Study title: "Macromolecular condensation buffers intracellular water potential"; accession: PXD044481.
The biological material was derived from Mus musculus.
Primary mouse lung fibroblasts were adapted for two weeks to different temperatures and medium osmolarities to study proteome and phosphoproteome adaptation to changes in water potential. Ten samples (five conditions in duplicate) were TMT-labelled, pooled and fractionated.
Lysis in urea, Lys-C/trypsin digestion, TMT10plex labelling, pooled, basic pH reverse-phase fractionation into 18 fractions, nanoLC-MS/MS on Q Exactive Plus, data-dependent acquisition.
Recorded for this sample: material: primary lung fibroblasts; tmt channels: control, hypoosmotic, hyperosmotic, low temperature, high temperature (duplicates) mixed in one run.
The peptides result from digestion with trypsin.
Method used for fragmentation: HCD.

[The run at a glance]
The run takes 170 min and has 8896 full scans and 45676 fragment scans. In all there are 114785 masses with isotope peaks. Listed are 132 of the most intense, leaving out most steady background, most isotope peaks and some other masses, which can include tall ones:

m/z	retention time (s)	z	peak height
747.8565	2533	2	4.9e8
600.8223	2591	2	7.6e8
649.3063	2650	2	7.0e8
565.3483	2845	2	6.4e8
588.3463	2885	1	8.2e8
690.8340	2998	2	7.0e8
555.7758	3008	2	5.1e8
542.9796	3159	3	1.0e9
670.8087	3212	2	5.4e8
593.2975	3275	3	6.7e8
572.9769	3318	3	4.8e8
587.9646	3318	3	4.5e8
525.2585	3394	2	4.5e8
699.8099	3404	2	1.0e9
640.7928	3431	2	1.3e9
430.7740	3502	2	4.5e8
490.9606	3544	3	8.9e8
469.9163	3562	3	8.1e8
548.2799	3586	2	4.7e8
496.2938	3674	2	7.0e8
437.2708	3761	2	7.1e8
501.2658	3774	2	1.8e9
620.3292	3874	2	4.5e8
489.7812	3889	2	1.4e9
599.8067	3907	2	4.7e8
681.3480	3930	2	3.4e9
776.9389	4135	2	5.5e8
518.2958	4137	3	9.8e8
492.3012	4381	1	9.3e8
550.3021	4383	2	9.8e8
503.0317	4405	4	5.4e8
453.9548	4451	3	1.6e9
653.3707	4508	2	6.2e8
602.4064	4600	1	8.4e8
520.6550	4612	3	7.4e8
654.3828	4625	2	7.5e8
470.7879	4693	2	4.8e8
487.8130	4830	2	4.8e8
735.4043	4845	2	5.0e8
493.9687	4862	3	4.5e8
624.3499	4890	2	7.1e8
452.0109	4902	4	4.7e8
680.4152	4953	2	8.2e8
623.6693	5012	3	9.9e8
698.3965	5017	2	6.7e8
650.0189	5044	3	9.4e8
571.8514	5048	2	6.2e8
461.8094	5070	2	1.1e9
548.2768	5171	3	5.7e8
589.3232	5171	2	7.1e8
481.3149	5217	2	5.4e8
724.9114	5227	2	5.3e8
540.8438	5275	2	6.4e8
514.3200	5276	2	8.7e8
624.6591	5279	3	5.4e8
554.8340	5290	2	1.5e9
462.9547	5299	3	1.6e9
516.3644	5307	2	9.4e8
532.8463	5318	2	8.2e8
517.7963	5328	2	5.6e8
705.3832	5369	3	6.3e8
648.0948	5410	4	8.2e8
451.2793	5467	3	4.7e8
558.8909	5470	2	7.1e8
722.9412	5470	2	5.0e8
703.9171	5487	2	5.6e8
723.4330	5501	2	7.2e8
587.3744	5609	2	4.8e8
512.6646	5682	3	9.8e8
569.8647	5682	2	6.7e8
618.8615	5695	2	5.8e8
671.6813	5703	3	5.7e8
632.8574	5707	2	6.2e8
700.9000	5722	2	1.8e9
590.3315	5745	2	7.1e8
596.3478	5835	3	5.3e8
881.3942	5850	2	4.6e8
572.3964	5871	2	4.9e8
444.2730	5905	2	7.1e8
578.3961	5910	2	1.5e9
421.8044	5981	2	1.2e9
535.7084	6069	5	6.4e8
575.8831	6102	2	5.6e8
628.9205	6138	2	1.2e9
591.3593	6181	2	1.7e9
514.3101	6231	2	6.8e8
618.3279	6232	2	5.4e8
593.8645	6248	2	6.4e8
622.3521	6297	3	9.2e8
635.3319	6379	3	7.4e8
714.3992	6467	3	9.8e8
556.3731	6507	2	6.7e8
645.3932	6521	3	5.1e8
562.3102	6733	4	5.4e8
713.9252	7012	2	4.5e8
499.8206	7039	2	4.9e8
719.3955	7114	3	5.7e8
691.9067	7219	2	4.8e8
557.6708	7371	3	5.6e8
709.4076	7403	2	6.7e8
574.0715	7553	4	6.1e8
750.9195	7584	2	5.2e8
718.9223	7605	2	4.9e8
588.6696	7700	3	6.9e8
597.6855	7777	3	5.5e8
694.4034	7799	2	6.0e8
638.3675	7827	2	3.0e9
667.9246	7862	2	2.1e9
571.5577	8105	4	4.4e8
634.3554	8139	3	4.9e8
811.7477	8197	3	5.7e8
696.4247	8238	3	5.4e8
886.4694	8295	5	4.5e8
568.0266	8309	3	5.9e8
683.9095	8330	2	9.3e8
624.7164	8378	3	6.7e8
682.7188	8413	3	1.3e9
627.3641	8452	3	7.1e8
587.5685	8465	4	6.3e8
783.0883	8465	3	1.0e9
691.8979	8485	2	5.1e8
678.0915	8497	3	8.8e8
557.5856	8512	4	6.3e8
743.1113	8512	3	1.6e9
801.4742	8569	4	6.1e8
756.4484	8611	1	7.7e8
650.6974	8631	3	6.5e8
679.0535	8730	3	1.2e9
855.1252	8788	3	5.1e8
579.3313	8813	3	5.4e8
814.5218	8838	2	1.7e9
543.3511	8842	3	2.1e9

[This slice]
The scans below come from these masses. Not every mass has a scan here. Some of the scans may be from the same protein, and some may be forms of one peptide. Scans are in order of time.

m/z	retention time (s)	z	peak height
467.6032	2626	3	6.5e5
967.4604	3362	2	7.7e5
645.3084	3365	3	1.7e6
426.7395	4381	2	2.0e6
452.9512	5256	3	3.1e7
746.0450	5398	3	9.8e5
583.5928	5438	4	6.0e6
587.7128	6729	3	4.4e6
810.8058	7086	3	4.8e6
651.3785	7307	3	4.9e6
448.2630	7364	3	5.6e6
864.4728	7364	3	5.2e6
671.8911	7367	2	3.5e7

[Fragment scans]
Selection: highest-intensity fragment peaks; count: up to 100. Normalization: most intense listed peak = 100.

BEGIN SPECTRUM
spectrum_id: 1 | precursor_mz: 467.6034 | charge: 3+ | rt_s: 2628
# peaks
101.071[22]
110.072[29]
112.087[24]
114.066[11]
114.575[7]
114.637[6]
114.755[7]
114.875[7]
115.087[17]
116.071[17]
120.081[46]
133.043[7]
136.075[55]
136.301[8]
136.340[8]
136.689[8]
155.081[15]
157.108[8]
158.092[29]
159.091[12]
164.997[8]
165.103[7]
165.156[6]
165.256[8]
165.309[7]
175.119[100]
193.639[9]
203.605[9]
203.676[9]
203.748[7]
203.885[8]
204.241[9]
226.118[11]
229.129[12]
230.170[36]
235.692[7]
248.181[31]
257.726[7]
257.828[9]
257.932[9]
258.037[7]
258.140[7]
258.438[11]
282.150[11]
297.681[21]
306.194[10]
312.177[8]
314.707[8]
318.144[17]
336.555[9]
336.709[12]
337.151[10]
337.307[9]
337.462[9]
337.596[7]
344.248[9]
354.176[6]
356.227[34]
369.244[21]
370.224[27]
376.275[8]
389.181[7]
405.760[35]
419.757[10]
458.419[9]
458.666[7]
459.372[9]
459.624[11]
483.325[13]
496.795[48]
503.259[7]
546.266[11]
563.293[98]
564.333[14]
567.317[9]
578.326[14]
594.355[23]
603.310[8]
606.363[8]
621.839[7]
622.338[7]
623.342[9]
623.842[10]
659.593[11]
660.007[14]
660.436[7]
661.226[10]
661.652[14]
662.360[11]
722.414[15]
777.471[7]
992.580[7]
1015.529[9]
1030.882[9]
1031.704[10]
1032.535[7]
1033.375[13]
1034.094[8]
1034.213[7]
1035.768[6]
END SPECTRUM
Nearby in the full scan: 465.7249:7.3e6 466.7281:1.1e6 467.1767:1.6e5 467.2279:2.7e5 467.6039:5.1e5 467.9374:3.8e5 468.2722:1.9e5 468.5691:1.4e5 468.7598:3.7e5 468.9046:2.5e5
Candidate sequences: none found

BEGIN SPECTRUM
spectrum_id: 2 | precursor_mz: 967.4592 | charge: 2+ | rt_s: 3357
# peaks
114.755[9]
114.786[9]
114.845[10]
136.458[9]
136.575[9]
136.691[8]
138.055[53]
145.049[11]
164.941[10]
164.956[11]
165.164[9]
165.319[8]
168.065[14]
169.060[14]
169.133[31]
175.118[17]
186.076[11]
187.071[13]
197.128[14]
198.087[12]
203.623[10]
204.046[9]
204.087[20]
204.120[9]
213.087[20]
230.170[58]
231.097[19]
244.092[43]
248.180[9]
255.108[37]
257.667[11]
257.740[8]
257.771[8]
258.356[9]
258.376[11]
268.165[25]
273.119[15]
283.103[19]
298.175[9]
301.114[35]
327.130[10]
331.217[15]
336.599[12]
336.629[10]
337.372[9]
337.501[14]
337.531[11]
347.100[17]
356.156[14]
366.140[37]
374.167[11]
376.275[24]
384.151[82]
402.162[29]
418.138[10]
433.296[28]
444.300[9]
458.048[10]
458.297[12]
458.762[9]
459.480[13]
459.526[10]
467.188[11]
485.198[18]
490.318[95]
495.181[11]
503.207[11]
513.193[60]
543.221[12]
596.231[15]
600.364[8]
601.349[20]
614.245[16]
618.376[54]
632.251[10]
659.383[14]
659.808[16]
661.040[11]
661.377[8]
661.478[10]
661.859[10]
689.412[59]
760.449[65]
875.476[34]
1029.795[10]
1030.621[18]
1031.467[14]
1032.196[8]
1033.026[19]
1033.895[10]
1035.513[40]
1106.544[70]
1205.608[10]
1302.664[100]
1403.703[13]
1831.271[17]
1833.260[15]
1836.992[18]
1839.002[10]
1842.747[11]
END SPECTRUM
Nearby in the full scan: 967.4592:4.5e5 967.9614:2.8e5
Candidate sequences:
1) (ac)-SGGGTETPVAC(cam)DAAQGGK(tmt) - 0.99
From: Biogenesis of lysosome-related organelles complex 1 subunit 5 (Bloc1s5, Q8R015)
Peak identities: b2-H2O at 169.06 | PV-CO internal at 169.13 | b2 at 187.07 | PV internal at 197.13 | TE-H2O internal at 213.09 | tag ion at 230.17 | TE internal at 231.10 | b3 at 244.09 | PVA internal at 268.17 | a4 at 273.12 | b4-H2O at 283.10 | TPV internal at 298.18 | b4 at 301.11 | AC(cam)D internal at 347.10 | a5 at 374.17 | y1 at 376.28 | b5-H2O at 384.15 | b5 at 402.16 | AC(cam)DA internal at 418.14 | y2 at 433.30 | y3 at 490.32 | b6-H2O at 513.19 | PVAC(cam)D internal at 543.22 | y4-H2O at 600.36 | y4-NH3 at 601.35 | b7-H2O at 614.25 | y4 at 618.38 | b7 at 632.25 | y5 at 689.41 | y6 at 760.45 | y7 at 875.48 | y8 at 1035.51 | y9 at 1106.54 | y10 at 1205.61 | y11 at 1302.66 | y12 at 1403.70

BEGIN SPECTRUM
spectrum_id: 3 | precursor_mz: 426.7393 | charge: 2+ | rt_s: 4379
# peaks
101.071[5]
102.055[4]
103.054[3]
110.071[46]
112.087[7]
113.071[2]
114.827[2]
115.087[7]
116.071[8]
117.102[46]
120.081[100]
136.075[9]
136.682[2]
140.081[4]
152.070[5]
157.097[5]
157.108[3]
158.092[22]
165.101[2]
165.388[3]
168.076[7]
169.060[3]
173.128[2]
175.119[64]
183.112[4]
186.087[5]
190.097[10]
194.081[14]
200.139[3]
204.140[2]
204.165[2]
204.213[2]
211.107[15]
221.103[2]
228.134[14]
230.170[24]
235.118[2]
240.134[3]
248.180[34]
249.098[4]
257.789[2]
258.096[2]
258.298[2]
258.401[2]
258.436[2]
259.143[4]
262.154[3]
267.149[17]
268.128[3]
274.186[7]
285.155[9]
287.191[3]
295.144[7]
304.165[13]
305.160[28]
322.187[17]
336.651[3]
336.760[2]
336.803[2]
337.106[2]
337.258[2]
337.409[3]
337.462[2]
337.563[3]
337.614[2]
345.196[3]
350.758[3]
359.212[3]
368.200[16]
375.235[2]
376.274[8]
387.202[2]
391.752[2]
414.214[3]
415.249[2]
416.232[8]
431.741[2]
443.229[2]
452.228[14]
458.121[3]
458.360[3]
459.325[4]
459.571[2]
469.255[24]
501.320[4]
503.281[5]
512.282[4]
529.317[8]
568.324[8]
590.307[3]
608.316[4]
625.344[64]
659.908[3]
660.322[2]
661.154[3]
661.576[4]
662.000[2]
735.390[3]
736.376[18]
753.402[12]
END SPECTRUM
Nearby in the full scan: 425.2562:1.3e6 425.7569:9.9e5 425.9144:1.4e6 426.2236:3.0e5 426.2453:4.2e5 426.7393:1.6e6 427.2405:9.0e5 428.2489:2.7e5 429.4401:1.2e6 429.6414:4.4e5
Candidate sequences: unassigned

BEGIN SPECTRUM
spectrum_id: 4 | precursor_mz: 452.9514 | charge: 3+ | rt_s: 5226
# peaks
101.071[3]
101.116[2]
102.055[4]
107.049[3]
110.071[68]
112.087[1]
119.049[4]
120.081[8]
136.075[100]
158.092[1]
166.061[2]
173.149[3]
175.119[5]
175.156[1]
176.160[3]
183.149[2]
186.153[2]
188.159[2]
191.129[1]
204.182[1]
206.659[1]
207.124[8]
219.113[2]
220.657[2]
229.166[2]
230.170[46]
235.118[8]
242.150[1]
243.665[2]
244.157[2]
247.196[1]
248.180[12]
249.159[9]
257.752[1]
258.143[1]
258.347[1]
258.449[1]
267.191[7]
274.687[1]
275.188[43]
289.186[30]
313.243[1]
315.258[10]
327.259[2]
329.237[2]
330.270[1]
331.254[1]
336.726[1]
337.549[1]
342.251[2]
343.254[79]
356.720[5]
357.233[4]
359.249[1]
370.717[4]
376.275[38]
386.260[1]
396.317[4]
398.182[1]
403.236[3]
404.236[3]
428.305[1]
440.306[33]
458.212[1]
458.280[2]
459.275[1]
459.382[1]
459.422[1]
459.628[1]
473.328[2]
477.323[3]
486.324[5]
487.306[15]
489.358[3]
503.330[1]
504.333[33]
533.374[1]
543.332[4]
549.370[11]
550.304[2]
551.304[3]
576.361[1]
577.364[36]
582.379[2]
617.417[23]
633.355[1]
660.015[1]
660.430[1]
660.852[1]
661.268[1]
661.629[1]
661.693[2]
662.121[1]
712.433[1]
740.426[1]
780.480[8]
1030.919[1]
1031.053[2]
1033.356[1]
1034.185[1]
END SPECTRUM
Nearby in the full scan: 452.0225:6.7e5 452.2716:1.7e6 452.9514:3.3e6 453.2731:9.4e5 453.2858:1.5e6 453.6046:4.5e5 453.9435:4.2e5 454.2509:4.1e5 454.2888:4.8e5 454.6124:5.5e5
Candidate sequences:
1) (tmt)-LPHYLQK(tmt) - 0.99
From: CTP synthase 1 (Ctps1, P70698)
Peak identities: imm. Q at 101.07 | imm. H at 110.07 | imm. Y at 136.08 | PH-CO internal at 207.12 | tag ion at 230.17 | PH internal at 235.12 | LQ internal at 242.15 | y2-NH3(2+) at 244.16 | b3(2+) at 289.19 | a1 at 315.26 | b1 at 343.25 | y1-NH3 at 359.25 | b4(2+) at 370.72 | y1 at 376.28 | PHY internal at 398.18 | b2 at 440.31 | y5(2+) at 459.28 | y2-H2O at 486.32 | y2-NH3 at 487.31 | y2 at 504.33 | a3 at 549.37 | b3 at 577.36 | y3 at 617.42 | a4 at 712.43 | b4 at 740.43 | y4 at 780.48

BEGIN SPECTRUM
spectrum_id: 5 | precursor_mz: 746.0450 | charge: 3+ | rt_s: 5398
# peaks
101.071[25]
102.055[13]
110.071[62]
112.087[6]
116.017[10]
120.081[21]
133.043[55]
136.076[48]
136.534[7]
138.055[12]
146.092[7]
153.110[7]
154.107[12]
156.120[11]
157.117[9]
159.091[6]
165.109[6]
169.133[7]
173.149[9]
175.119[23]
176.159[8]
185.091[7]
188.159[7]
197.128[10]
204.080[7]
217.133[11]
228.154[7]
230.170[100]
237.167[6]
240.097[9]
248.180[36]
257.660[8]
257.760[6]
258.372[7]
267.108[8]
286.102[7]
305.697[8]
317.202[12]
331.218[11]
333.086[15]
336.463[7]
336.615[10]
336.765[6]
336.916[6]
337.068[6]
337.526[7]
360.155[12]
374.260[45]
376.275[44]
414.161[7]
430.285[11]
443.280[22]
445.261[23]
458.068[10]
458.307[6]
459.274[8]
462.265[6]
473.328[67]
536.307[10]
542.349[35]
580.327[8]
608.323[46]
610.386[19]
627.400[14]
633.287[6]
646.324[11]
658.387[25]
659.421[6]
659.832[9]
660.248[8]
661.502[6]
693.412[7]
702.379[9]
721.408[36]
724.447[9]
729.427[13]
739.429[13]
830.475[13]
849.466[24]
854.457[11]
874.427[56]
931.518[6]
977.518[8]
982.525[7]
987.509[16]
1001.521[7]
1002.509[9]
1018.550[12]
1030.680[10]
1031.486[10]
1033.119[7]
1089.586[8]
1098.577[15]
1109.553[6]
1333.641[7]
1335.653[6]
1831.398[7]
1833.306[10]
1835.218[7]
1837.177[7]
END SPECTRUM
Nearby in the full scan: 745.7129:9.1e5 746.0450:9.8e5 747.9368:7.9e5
Candidate sequences:
1) (tmt)-GGVVC(cam)GDLC(cam)ASTTAPVVSTR - 0.99
Peak identities: imm. R-NH3 at 112.09 | imm. C(cam) at 133.04 | y1 at 175.12 | tag ion at 230.17 | b3 at 443.28 | y4 at 462.27 | b4 at 542.35 | y6 at 658.39 | b5 at 702.38 | y7 at 729.43 | y8 at 830.48 | b7 at 874.43 | y9 at 931.52 | b8 at 987.51 | y10-NH3 at 1001.52 | y10 at 1018.55 | y11 at 1089.59

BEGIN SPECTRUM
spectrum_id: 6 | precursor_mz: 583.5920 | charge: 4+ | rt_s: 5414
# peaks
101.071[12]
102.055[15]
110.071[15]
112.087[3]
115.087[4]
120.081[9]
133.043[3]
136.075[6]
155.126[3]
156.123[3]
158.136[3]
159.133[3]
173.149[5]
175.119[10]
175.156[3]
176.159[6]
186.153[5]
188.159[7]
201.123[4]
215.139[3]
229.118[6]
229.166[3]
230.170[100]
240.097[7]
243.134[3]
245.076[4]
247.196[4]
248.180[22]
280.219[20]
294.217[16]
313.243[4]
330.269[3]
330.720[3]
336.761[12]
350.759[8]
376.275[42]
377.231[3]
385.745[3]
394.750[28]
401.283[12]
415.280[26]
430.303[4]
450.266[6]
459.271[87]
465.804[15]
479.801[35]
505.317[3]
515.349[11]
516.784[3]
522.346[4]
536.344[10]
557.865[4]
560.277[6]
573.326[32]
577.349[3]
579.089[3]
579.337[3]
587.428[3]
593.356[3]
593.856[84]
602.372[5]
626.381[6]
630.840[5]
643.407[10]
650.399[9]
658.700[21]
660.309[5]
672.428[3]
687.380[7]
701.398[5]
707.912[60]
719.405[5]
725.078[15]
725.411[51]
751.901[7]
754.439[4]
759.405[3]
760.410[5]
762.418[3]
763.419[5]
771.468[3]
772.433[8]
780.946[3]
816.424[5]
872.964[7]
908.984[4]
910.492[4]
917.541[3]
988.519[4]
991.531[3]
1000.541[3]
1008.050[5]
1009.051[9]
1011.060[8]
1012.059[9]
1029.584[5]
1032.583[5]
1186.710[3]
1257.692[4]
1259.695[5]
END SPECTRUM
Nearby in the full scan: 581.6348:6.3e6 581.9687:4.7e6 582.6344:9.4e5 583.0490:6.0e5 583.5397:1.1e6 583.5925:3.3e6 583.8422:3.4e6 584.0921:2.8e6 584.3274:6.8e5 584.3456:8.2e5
Candidate sequences:
1) (tmt)-K(tmt)LEELDLDEQQRK(tmt) - 0.99
From: Dual specificity mitogen-activated protein kinase kinase 2 (Map2k2, Q63932)
Peak identities: imm. Q at 101.07 | imm. E at 102.06 | imm. R-NH3 at 112.09 | LD-CO internal at 201.12 | LE-CO internal at 215.14 | LD internal at 229.12 | tag ion at 230.17 | LE internal at 243.13 | DE internal at 245.08 | b1(2+) at 294.22 | y3(2+) at 330.72 | b2(2+) at 350.76 | y1 at 376.28 | y4(2+) at 394.75 | b3(2+) at 415.28 | y5-H2O(2+) at 450.27 | y5(2+) at 459.27 | b4(2+) at 479.80 | y2-NH3 at 515.35 | y6(2+) at 516.78 | b5(2+) at 536.34 | y7(2+) at 573.33 | p-H2O(4+) at 579.09 | p-NH3(4+) at 579.34 | b1 at 587.43 | b6(2+) at 593.86 | y8(2+) at 630.84 | y3-NH3 at 643.41 | b7(2+) at 650.40 | y9(2+) at 687.38 | b8(2+) at 707.91 | y10(2+) at 751.90 | y4-NH3 at 771.47 | b9(2+) at 772.43 | y11(2+) at 816.42 | y12(2+) at 872.96 | y5 at 917.54 | b6 at 1186.71

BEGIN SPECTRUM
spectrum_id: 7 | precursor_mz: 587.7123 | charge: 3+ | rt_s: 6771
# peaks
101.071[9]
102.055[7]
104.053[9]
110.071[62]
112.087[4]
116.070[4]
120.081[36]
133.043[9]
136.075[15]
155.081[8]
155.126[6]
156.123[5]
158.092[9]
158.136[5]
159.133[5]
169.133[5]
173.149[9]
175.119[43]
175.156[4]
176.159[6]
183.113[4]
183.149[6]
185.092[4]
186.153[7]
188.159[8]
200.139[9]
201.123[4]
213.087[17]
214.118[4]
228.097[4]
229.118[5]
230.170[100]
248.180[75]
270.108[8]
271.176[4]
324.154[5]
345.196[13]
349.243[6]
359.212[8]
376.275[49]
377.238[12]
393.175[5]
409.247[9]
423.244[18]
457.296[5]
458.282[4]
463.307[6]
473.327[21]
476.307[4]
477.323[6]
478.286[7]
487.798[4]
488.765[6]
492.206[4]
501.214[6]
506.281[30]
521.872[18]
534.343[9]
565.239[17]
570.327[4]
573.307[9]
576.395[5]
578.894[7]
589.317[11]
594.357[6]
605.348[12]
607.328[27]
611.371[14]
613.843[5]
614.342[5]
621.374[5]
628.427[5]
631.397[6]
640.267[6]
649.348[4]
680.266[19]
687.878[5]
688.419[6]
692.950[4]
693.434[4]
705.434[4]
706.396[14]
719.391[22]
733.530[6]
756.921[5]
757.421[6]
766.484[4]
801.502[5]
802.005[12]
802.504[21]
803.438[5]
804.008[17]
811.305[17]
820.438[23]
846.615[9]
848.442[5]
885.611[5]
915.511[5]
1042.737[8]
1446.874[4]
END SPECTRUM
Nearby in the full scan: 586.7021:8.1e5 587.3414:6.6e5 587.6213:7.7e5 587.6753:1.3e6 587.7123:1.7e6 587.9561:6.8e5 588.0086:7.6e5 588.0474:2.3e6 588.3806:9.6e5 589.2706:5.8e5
Candidate sequences:
1) (tmt)-FEVNPVLK(tmt)K(tmt) - 0.99
From: CTP synthase 1 (Ctps1, P70698)
Peak identities: imm. E at 102.06 | imm. F at 120.08 | tag ion at 230.17 | a1 at 349.24 | y1 at 376.28 | b1 at 377.24 | a2 at 478.29 | b2 at 506.28 | y5(2+) at 521.87 | y6(2+) at 578.89 | b3 at 605.35 | y7(2+) at 628.43 | y8(2+) at 692.95 | b8(2+) at 693.43 | b4 at 719.39 | y2 at 733.53 | y3 at 846.62 | b6 at 915.51 | y5 at 1042.74

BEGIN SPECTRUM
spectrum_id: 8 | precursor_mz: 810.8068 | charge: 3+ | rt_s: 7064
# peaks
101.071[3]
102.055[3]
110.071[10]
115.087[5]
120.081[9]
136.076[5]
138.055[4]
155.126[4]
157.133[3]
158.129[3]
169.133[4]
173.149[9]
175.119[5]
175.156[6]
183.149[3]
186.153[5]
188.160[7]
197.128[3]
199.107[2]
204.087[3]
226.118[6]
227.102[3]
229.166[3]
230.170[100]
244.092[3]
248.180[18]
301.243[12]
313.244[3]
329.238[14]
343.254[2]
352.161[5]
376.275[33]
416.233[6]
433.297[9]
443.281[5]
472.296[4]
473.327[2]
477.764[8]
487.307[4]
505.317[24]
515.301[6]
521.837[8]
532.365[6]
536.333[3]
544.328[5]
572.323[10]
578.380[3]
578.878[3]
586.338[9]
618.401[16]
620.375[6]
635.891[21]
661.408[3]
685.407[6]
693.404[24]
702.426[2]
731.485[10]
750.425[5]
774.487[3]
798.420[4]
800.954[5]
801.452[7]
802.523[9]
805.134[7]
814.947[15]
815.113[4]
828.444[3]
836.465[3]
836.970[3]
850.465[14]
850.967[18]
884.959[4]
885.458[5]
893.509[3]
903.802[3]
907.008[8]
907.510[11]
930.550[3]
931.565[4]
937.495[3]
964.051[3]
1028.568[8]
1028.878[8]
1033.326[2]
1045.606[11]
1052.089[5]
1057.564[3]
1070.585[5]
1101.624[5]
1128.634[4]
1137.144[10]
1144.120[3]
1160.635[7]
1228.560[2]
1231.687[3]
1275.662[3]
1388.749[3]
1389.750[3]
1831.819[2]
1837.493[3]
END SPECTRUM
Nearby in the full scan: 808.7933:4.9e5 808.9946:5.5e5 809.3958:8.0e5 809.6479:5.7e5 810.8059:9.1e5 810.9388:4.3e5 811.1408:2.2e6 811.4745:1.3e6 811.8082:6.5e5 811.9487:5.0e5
Candidate sequences:
1) (tmt)-VNELK(tmt)LDDNEALIEK(tmt) - 0.99
From: Signal recognition particle subunit SRP54 (Srp54, P14576)
Peak identities: imm. E at 102.06 | tag ion at 230.17 | a1 at 301.24 | b1 at 329.24 | y1 at 376.28 | b2 at 443.28 | y2-H2O at 487.31 | y2 at 505.32 | b5(2+) at 521.84 | a3 at 544.33 | b3 at 572.32 | b6(2+) at 578.38 | b6(2+) M+1 at 578.88 | y3 at 618.40 | b7(2+) at 635.89 | b4 at 685.41 | b8(2+) at 693.40 | y4 at 731.49 | b9(2+) at 750.43 | y5 at 802.52 | p-NH3(3+) at 805.13 | b10(2+) at 814.95 | b11(2+) at 850.47 | b11(2+) M+1 at 850.97 | b12(2+) at 907.01 | b12(2+) M+1 at 907.51 | y6 at 931.57 | y7 at 1045.61 | y8 at 1160.64 | y9 at 1275.66 | y10 at 1388.75 | y10 M+1 at 1389.75
Looks chimeric with: (tmt)-GEVAPDRFPTLAGNNPVRDTELEVGK(tmt), 4+, precursor 810.69. Ions: b2 at 416.23 | y2 at 433.30 | b3 at 515.30 | y3 at 532.37 | b4 at 586.34 | y4 at 661.41 | y5 at 774.49 | b6 at 798.42

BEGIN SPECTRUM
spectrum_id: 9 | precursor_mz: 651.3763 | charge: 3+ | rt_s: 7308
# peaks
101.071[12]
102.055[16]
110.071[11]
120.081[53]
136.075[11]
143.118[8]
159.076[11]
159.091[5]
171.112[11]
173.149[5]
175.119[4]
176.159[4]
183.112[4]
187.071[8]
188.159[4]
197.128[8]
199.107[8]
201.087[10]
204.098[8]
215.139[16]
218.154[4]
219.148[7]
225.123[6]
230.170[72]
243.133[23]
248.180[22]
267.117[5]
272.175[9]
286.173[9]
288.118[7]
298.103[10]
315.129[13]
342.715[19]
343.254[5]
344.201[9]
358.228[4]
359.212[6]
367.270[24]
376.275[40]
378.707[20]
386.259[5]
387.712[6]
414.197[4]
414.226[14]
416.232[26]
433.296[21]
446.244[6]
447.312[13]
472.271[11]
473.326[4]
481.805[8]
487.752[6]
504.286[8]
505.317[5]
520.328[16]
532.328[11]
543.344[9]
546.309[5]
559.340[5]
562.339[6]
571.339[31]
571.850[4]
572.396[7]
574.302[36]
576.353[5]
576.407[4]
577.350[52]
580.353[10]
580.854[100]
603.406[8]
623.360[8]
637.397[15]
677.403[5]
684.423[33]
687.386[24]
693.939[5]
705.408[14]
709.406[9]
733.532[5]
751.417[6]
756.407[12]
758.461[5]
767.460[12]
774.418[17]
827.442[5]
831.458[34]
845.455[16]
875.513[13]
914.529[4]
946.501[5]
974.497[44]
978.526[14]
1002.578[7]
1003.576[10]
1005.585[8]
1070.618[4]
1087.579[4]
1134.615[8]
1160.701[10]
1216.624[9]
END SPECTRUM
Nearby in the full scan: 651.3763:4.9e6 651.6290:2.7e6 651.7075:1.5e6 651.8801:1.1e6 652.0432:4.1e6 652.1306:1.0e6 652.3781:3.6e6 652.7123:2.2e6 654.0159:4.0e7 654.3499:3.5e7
Candidate sequences:
1) (tmt)-QNVIM(ox)FVGLQGSGK(tmt) - 0.90
From: Signal recognition particle subunit SRP54 (Srp54, P14576)
Peak identities: imm. Q at 101.07 | imm. F at 120.08 | tag ion at 230.17 | y5-H2O(2+) at 344.20 | b1 at 358.23 | y1 at 376.28 | y2 at 433.30 | b2 at 472.27 | y3 at 520.33 | a3 at 543.34 | y4-H2O at 559.34 | b3 at 571.34 | y4 at 577.35 | b4 at 684.42 | y5 at 705.41 | b5-CH4SO at 767.46 | b5 at 831.46 | y7 at 875.51 | b6-CH4SO at 914.53 | b6 at 978.53 | b8-CH4SO at 1070.62 | b8 at 1134.62

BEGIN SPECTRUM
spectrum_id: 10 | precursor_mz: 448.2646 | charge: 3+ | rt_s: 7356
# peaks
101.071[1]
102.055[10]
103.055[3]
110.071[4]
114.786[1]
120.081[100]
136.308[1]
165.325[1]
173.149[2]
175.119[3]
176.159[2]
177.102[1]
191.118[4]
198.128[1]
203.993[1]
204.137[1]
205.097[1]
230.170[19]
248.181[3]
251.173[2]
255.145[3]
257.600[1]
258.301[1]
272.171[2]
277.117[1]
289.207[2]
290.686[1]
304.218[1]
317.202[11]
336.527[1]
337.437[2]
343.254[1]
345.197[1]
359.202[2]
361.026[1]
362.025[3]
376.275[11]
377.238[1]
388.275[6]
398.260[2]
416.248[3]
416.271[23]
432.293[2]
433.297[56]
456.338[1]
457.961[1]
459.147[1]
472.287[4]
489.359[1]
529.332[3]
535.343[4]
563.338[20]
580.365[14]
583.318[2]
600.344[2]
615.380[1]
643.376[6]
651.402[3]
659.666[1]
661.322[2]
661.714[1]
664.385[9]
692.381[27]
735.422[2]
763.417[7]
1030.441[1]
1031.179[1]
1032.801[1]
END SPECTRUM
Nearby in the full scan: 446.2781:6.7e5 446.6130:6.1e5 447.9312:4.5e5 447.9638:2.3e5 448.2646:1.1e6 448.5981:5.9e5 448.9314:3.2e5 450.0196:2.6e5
Candidate sequences:
1) (tmt)-SVFEAFGK(tmt) - 0.99
From: Poly(U)-binding-splicing factor PUF60 (Puf60, Q3UEB3)
Peak identities: imm. E at 102.06 | imm. F at 120.08 | FG-CO internal at 177.10 | FG internal at 205.10 | tag ion at 230.17 | FE internal at 277.12 | a1 at 289.21 | y3(2+) at 290.69 | b1 at 317.20 | y1 at 376.28 | a2 at 388.28 | b2-H2O at 398.26 | b2 at 416.27 | y2 at 433.30 | a3 at 535.34 | b3 at 563.34 | y3 at 580.37 | y4 at 651.40 | a4 at 664.39 | b4 at 692.38 | a5 at 735.42 | b5 at 763.42

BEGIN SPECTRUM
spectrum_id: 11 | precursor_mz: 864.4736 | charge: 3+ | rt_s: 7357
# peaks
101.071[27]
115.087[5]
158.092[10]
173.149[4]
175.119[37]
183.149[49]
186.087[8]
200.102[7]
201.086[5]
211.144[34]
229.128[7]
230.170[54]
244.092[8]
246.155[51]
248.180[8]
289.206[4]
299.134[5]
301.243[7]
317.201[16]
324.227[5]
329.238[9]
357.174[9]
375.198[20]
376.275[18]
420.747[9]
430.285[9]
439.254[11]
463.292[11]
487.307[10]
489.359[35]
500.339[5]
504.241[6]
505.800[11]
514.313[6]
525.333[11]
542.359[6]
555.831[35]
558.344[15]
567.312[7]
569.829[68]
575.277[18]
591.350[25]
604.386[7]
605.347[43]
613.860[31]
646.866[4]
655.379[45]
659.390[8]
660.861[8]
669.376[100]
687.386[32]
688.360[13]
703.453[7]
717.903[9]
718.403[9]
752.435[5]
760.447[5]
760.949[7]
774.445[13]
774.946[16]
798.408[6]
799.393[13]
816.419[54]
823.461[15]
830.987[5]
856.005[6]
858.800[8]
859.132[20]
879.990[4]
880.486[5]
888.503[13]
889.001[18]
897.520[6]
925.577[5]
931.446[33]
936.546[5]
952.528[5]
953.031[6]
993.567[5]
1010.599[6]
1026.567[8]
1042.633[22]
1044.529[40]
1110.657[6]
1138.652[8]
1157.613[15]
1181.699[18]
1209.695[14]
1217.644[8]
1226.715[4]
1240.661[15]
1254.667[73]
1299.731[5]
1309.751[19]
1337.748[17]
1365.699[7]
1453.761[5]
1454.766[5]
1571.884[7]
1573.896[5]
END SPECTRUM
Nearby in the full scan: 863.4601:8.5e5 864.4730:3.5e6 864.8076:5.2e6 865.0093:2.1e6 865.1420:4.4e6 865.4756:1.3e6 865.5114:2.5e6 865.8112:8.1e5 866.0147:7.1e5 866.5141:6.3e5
Candidate sequences:
1) (tmt)-VGRPSNIGQAQPIIDQLAEEAR - 0.99
From: Poly(U)-binding-splicing factor PUF60 (Puf60, Q3UEB3)
Peak identities: imm. Q at 101.07 | y1-NH3 at 158.09 | y1 at 175.12 | PI-CO internal at 183.15 | GQ internal at 186.09 | QA internal at 200.10 | AE internal at 201.09 | PI internal at 211.14 | y2-NH3 at 229.13 | tag ion at 230.17 | DQ internal at 244.09 | y2 at 246.16 | PSN internal at 299.13 | a1 at 301.24 | PII internal at 324.23 | b1 at 329.24 | IDQ internal at 357.17 | y3 at 375.20 | b6(2+) at 420.75 | PIID internal at 439.25 | y4 at 504.24 | b8(2+) at 505.80 | b3-NH3 at 525.33 | b3 at 542.36 | PIIDQ internal at 567.31 | b9(2+) at 569.83 | y5 at 575.28 | b10(2+) at 605.35 | b11-NH3(2+) at 660.86 | b11(2+) at 669.38 | y6 at 688.36 | b12(2+) at 717.90 | b12(2+) M+1 at 718.40 | b13(2+) at 774.45 | b13(2+) M+1 at 774.95 | y7-H2O at 798.41 | y7-NH3 at 799.39 | y7 at 816.42 | b6-NH3 at 823.46 | b14(2+) at 830.99 | p-NH3(3+) at 858.80 | p-NH3(3+) M+1 at 859.13 | b15-NH3(2+) at 879.99 | b15-NH3(2+) M+1 at 880.49 | b15(2+) at 888.50 | b15(2+) M+1 at 889.00 | y8 at 931.45 | b7-NH3 at 936.55 | b16(2+) at 952.53 | b16(2+) M+1 at 953.03 | b8-NH3 at 993.57 | b8 at 1010.60 | y9 at 1044.53 | a9 at 1110.66 | b9 at 1138.65 | y10 at 1157.61 | a10 at 1181.70 | b10 at 1209.70 | y11 at 1254.67 | a11 at 1309.75 | b11 at 1337.75 | y12-NH3 at 1365.70 | y13 at 1453.76 | y13 M+1 at 1454.77
Looks chimeric with: (tmt)-SLGAEPLEVDLK(tmt), 2+, precursor 865.01. Ions: y1 at 376.28 | b2 at 430.29 | b3 at 487.31 | y2 at 489.36 | b4 at 558.34 | y3 at 604.39 | b5 at 687.39 | y4 at 703.45 | b7 at 897.52 | b8 at 1026.57 | y7 at 1042.63 | b10 at 1240.66 | y10 at 1299.73

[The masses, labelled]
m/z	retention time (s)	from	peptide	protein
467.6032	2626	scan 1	unknown	-
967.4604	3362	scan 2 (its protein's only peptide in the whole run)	(ac)-SGGGTETPVAC(cam)DAAQGGK(tmt)	Bloc1s5 (rests on one peptide)
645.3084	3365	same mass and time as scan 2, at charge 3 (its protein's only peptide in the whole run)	(ac)-SGGGTETPVAC(cam)DAAQGGK(tmt)	Bloc1s5 (rests on one peptide)
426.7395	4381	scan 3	unknown	-
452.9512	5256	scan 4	(tmt)-LPHYLQK(tmt)	Ctps1
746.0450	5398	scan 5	(tmt)-GGVVC(cam)GDLC(cam)ASTTAPVVSTR	-
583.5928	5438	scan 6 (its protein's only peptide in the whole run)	(tmt)-K(tmt)LEELDLDEQQRK(tmt)	Map2k2 (rests on one peptide)
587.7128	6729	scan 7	(tmt)-FEVNPVLK(tmt)K(tmt)	Ctps1
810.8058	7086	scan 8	(tmt)-VNELK(tmt)LDDNEALIEK(tmt)	Srp54
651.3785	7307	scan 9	(tmt)-QNVIM(ox)FVGLQGSGK(tmt)	Srp54
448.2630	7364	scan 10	(tmt)-SVFEAFGK(tmt)	Puf60
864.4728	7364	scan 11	(tmt)-VGRPSNIGQAQPIIDQLAEEAR	Puf60
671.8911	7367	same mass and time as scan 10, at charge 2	(tmt)-SVFEAFGK(tmt)	Puf60

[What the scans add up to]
- Scans 4 and 7: 2 peptides of CTP synthase 1 (Ctps1, P70698). These scans cover residues 482-490 and 551-557 of its 591 residues.
- Scans 8 and 9: 2 peptides of Signal recognition particle subunit SRP54 (Srp54, P14576). These scans cover residues 101-114 and 307-321 of its 504 residues.
- Scans 10 and 11: 2 peptides of Poly(U)-binding-splicing factor PUF60 (Puf60, Q3UEB3). These scans cover residues 207-228 and 249-256 of its 564 residues.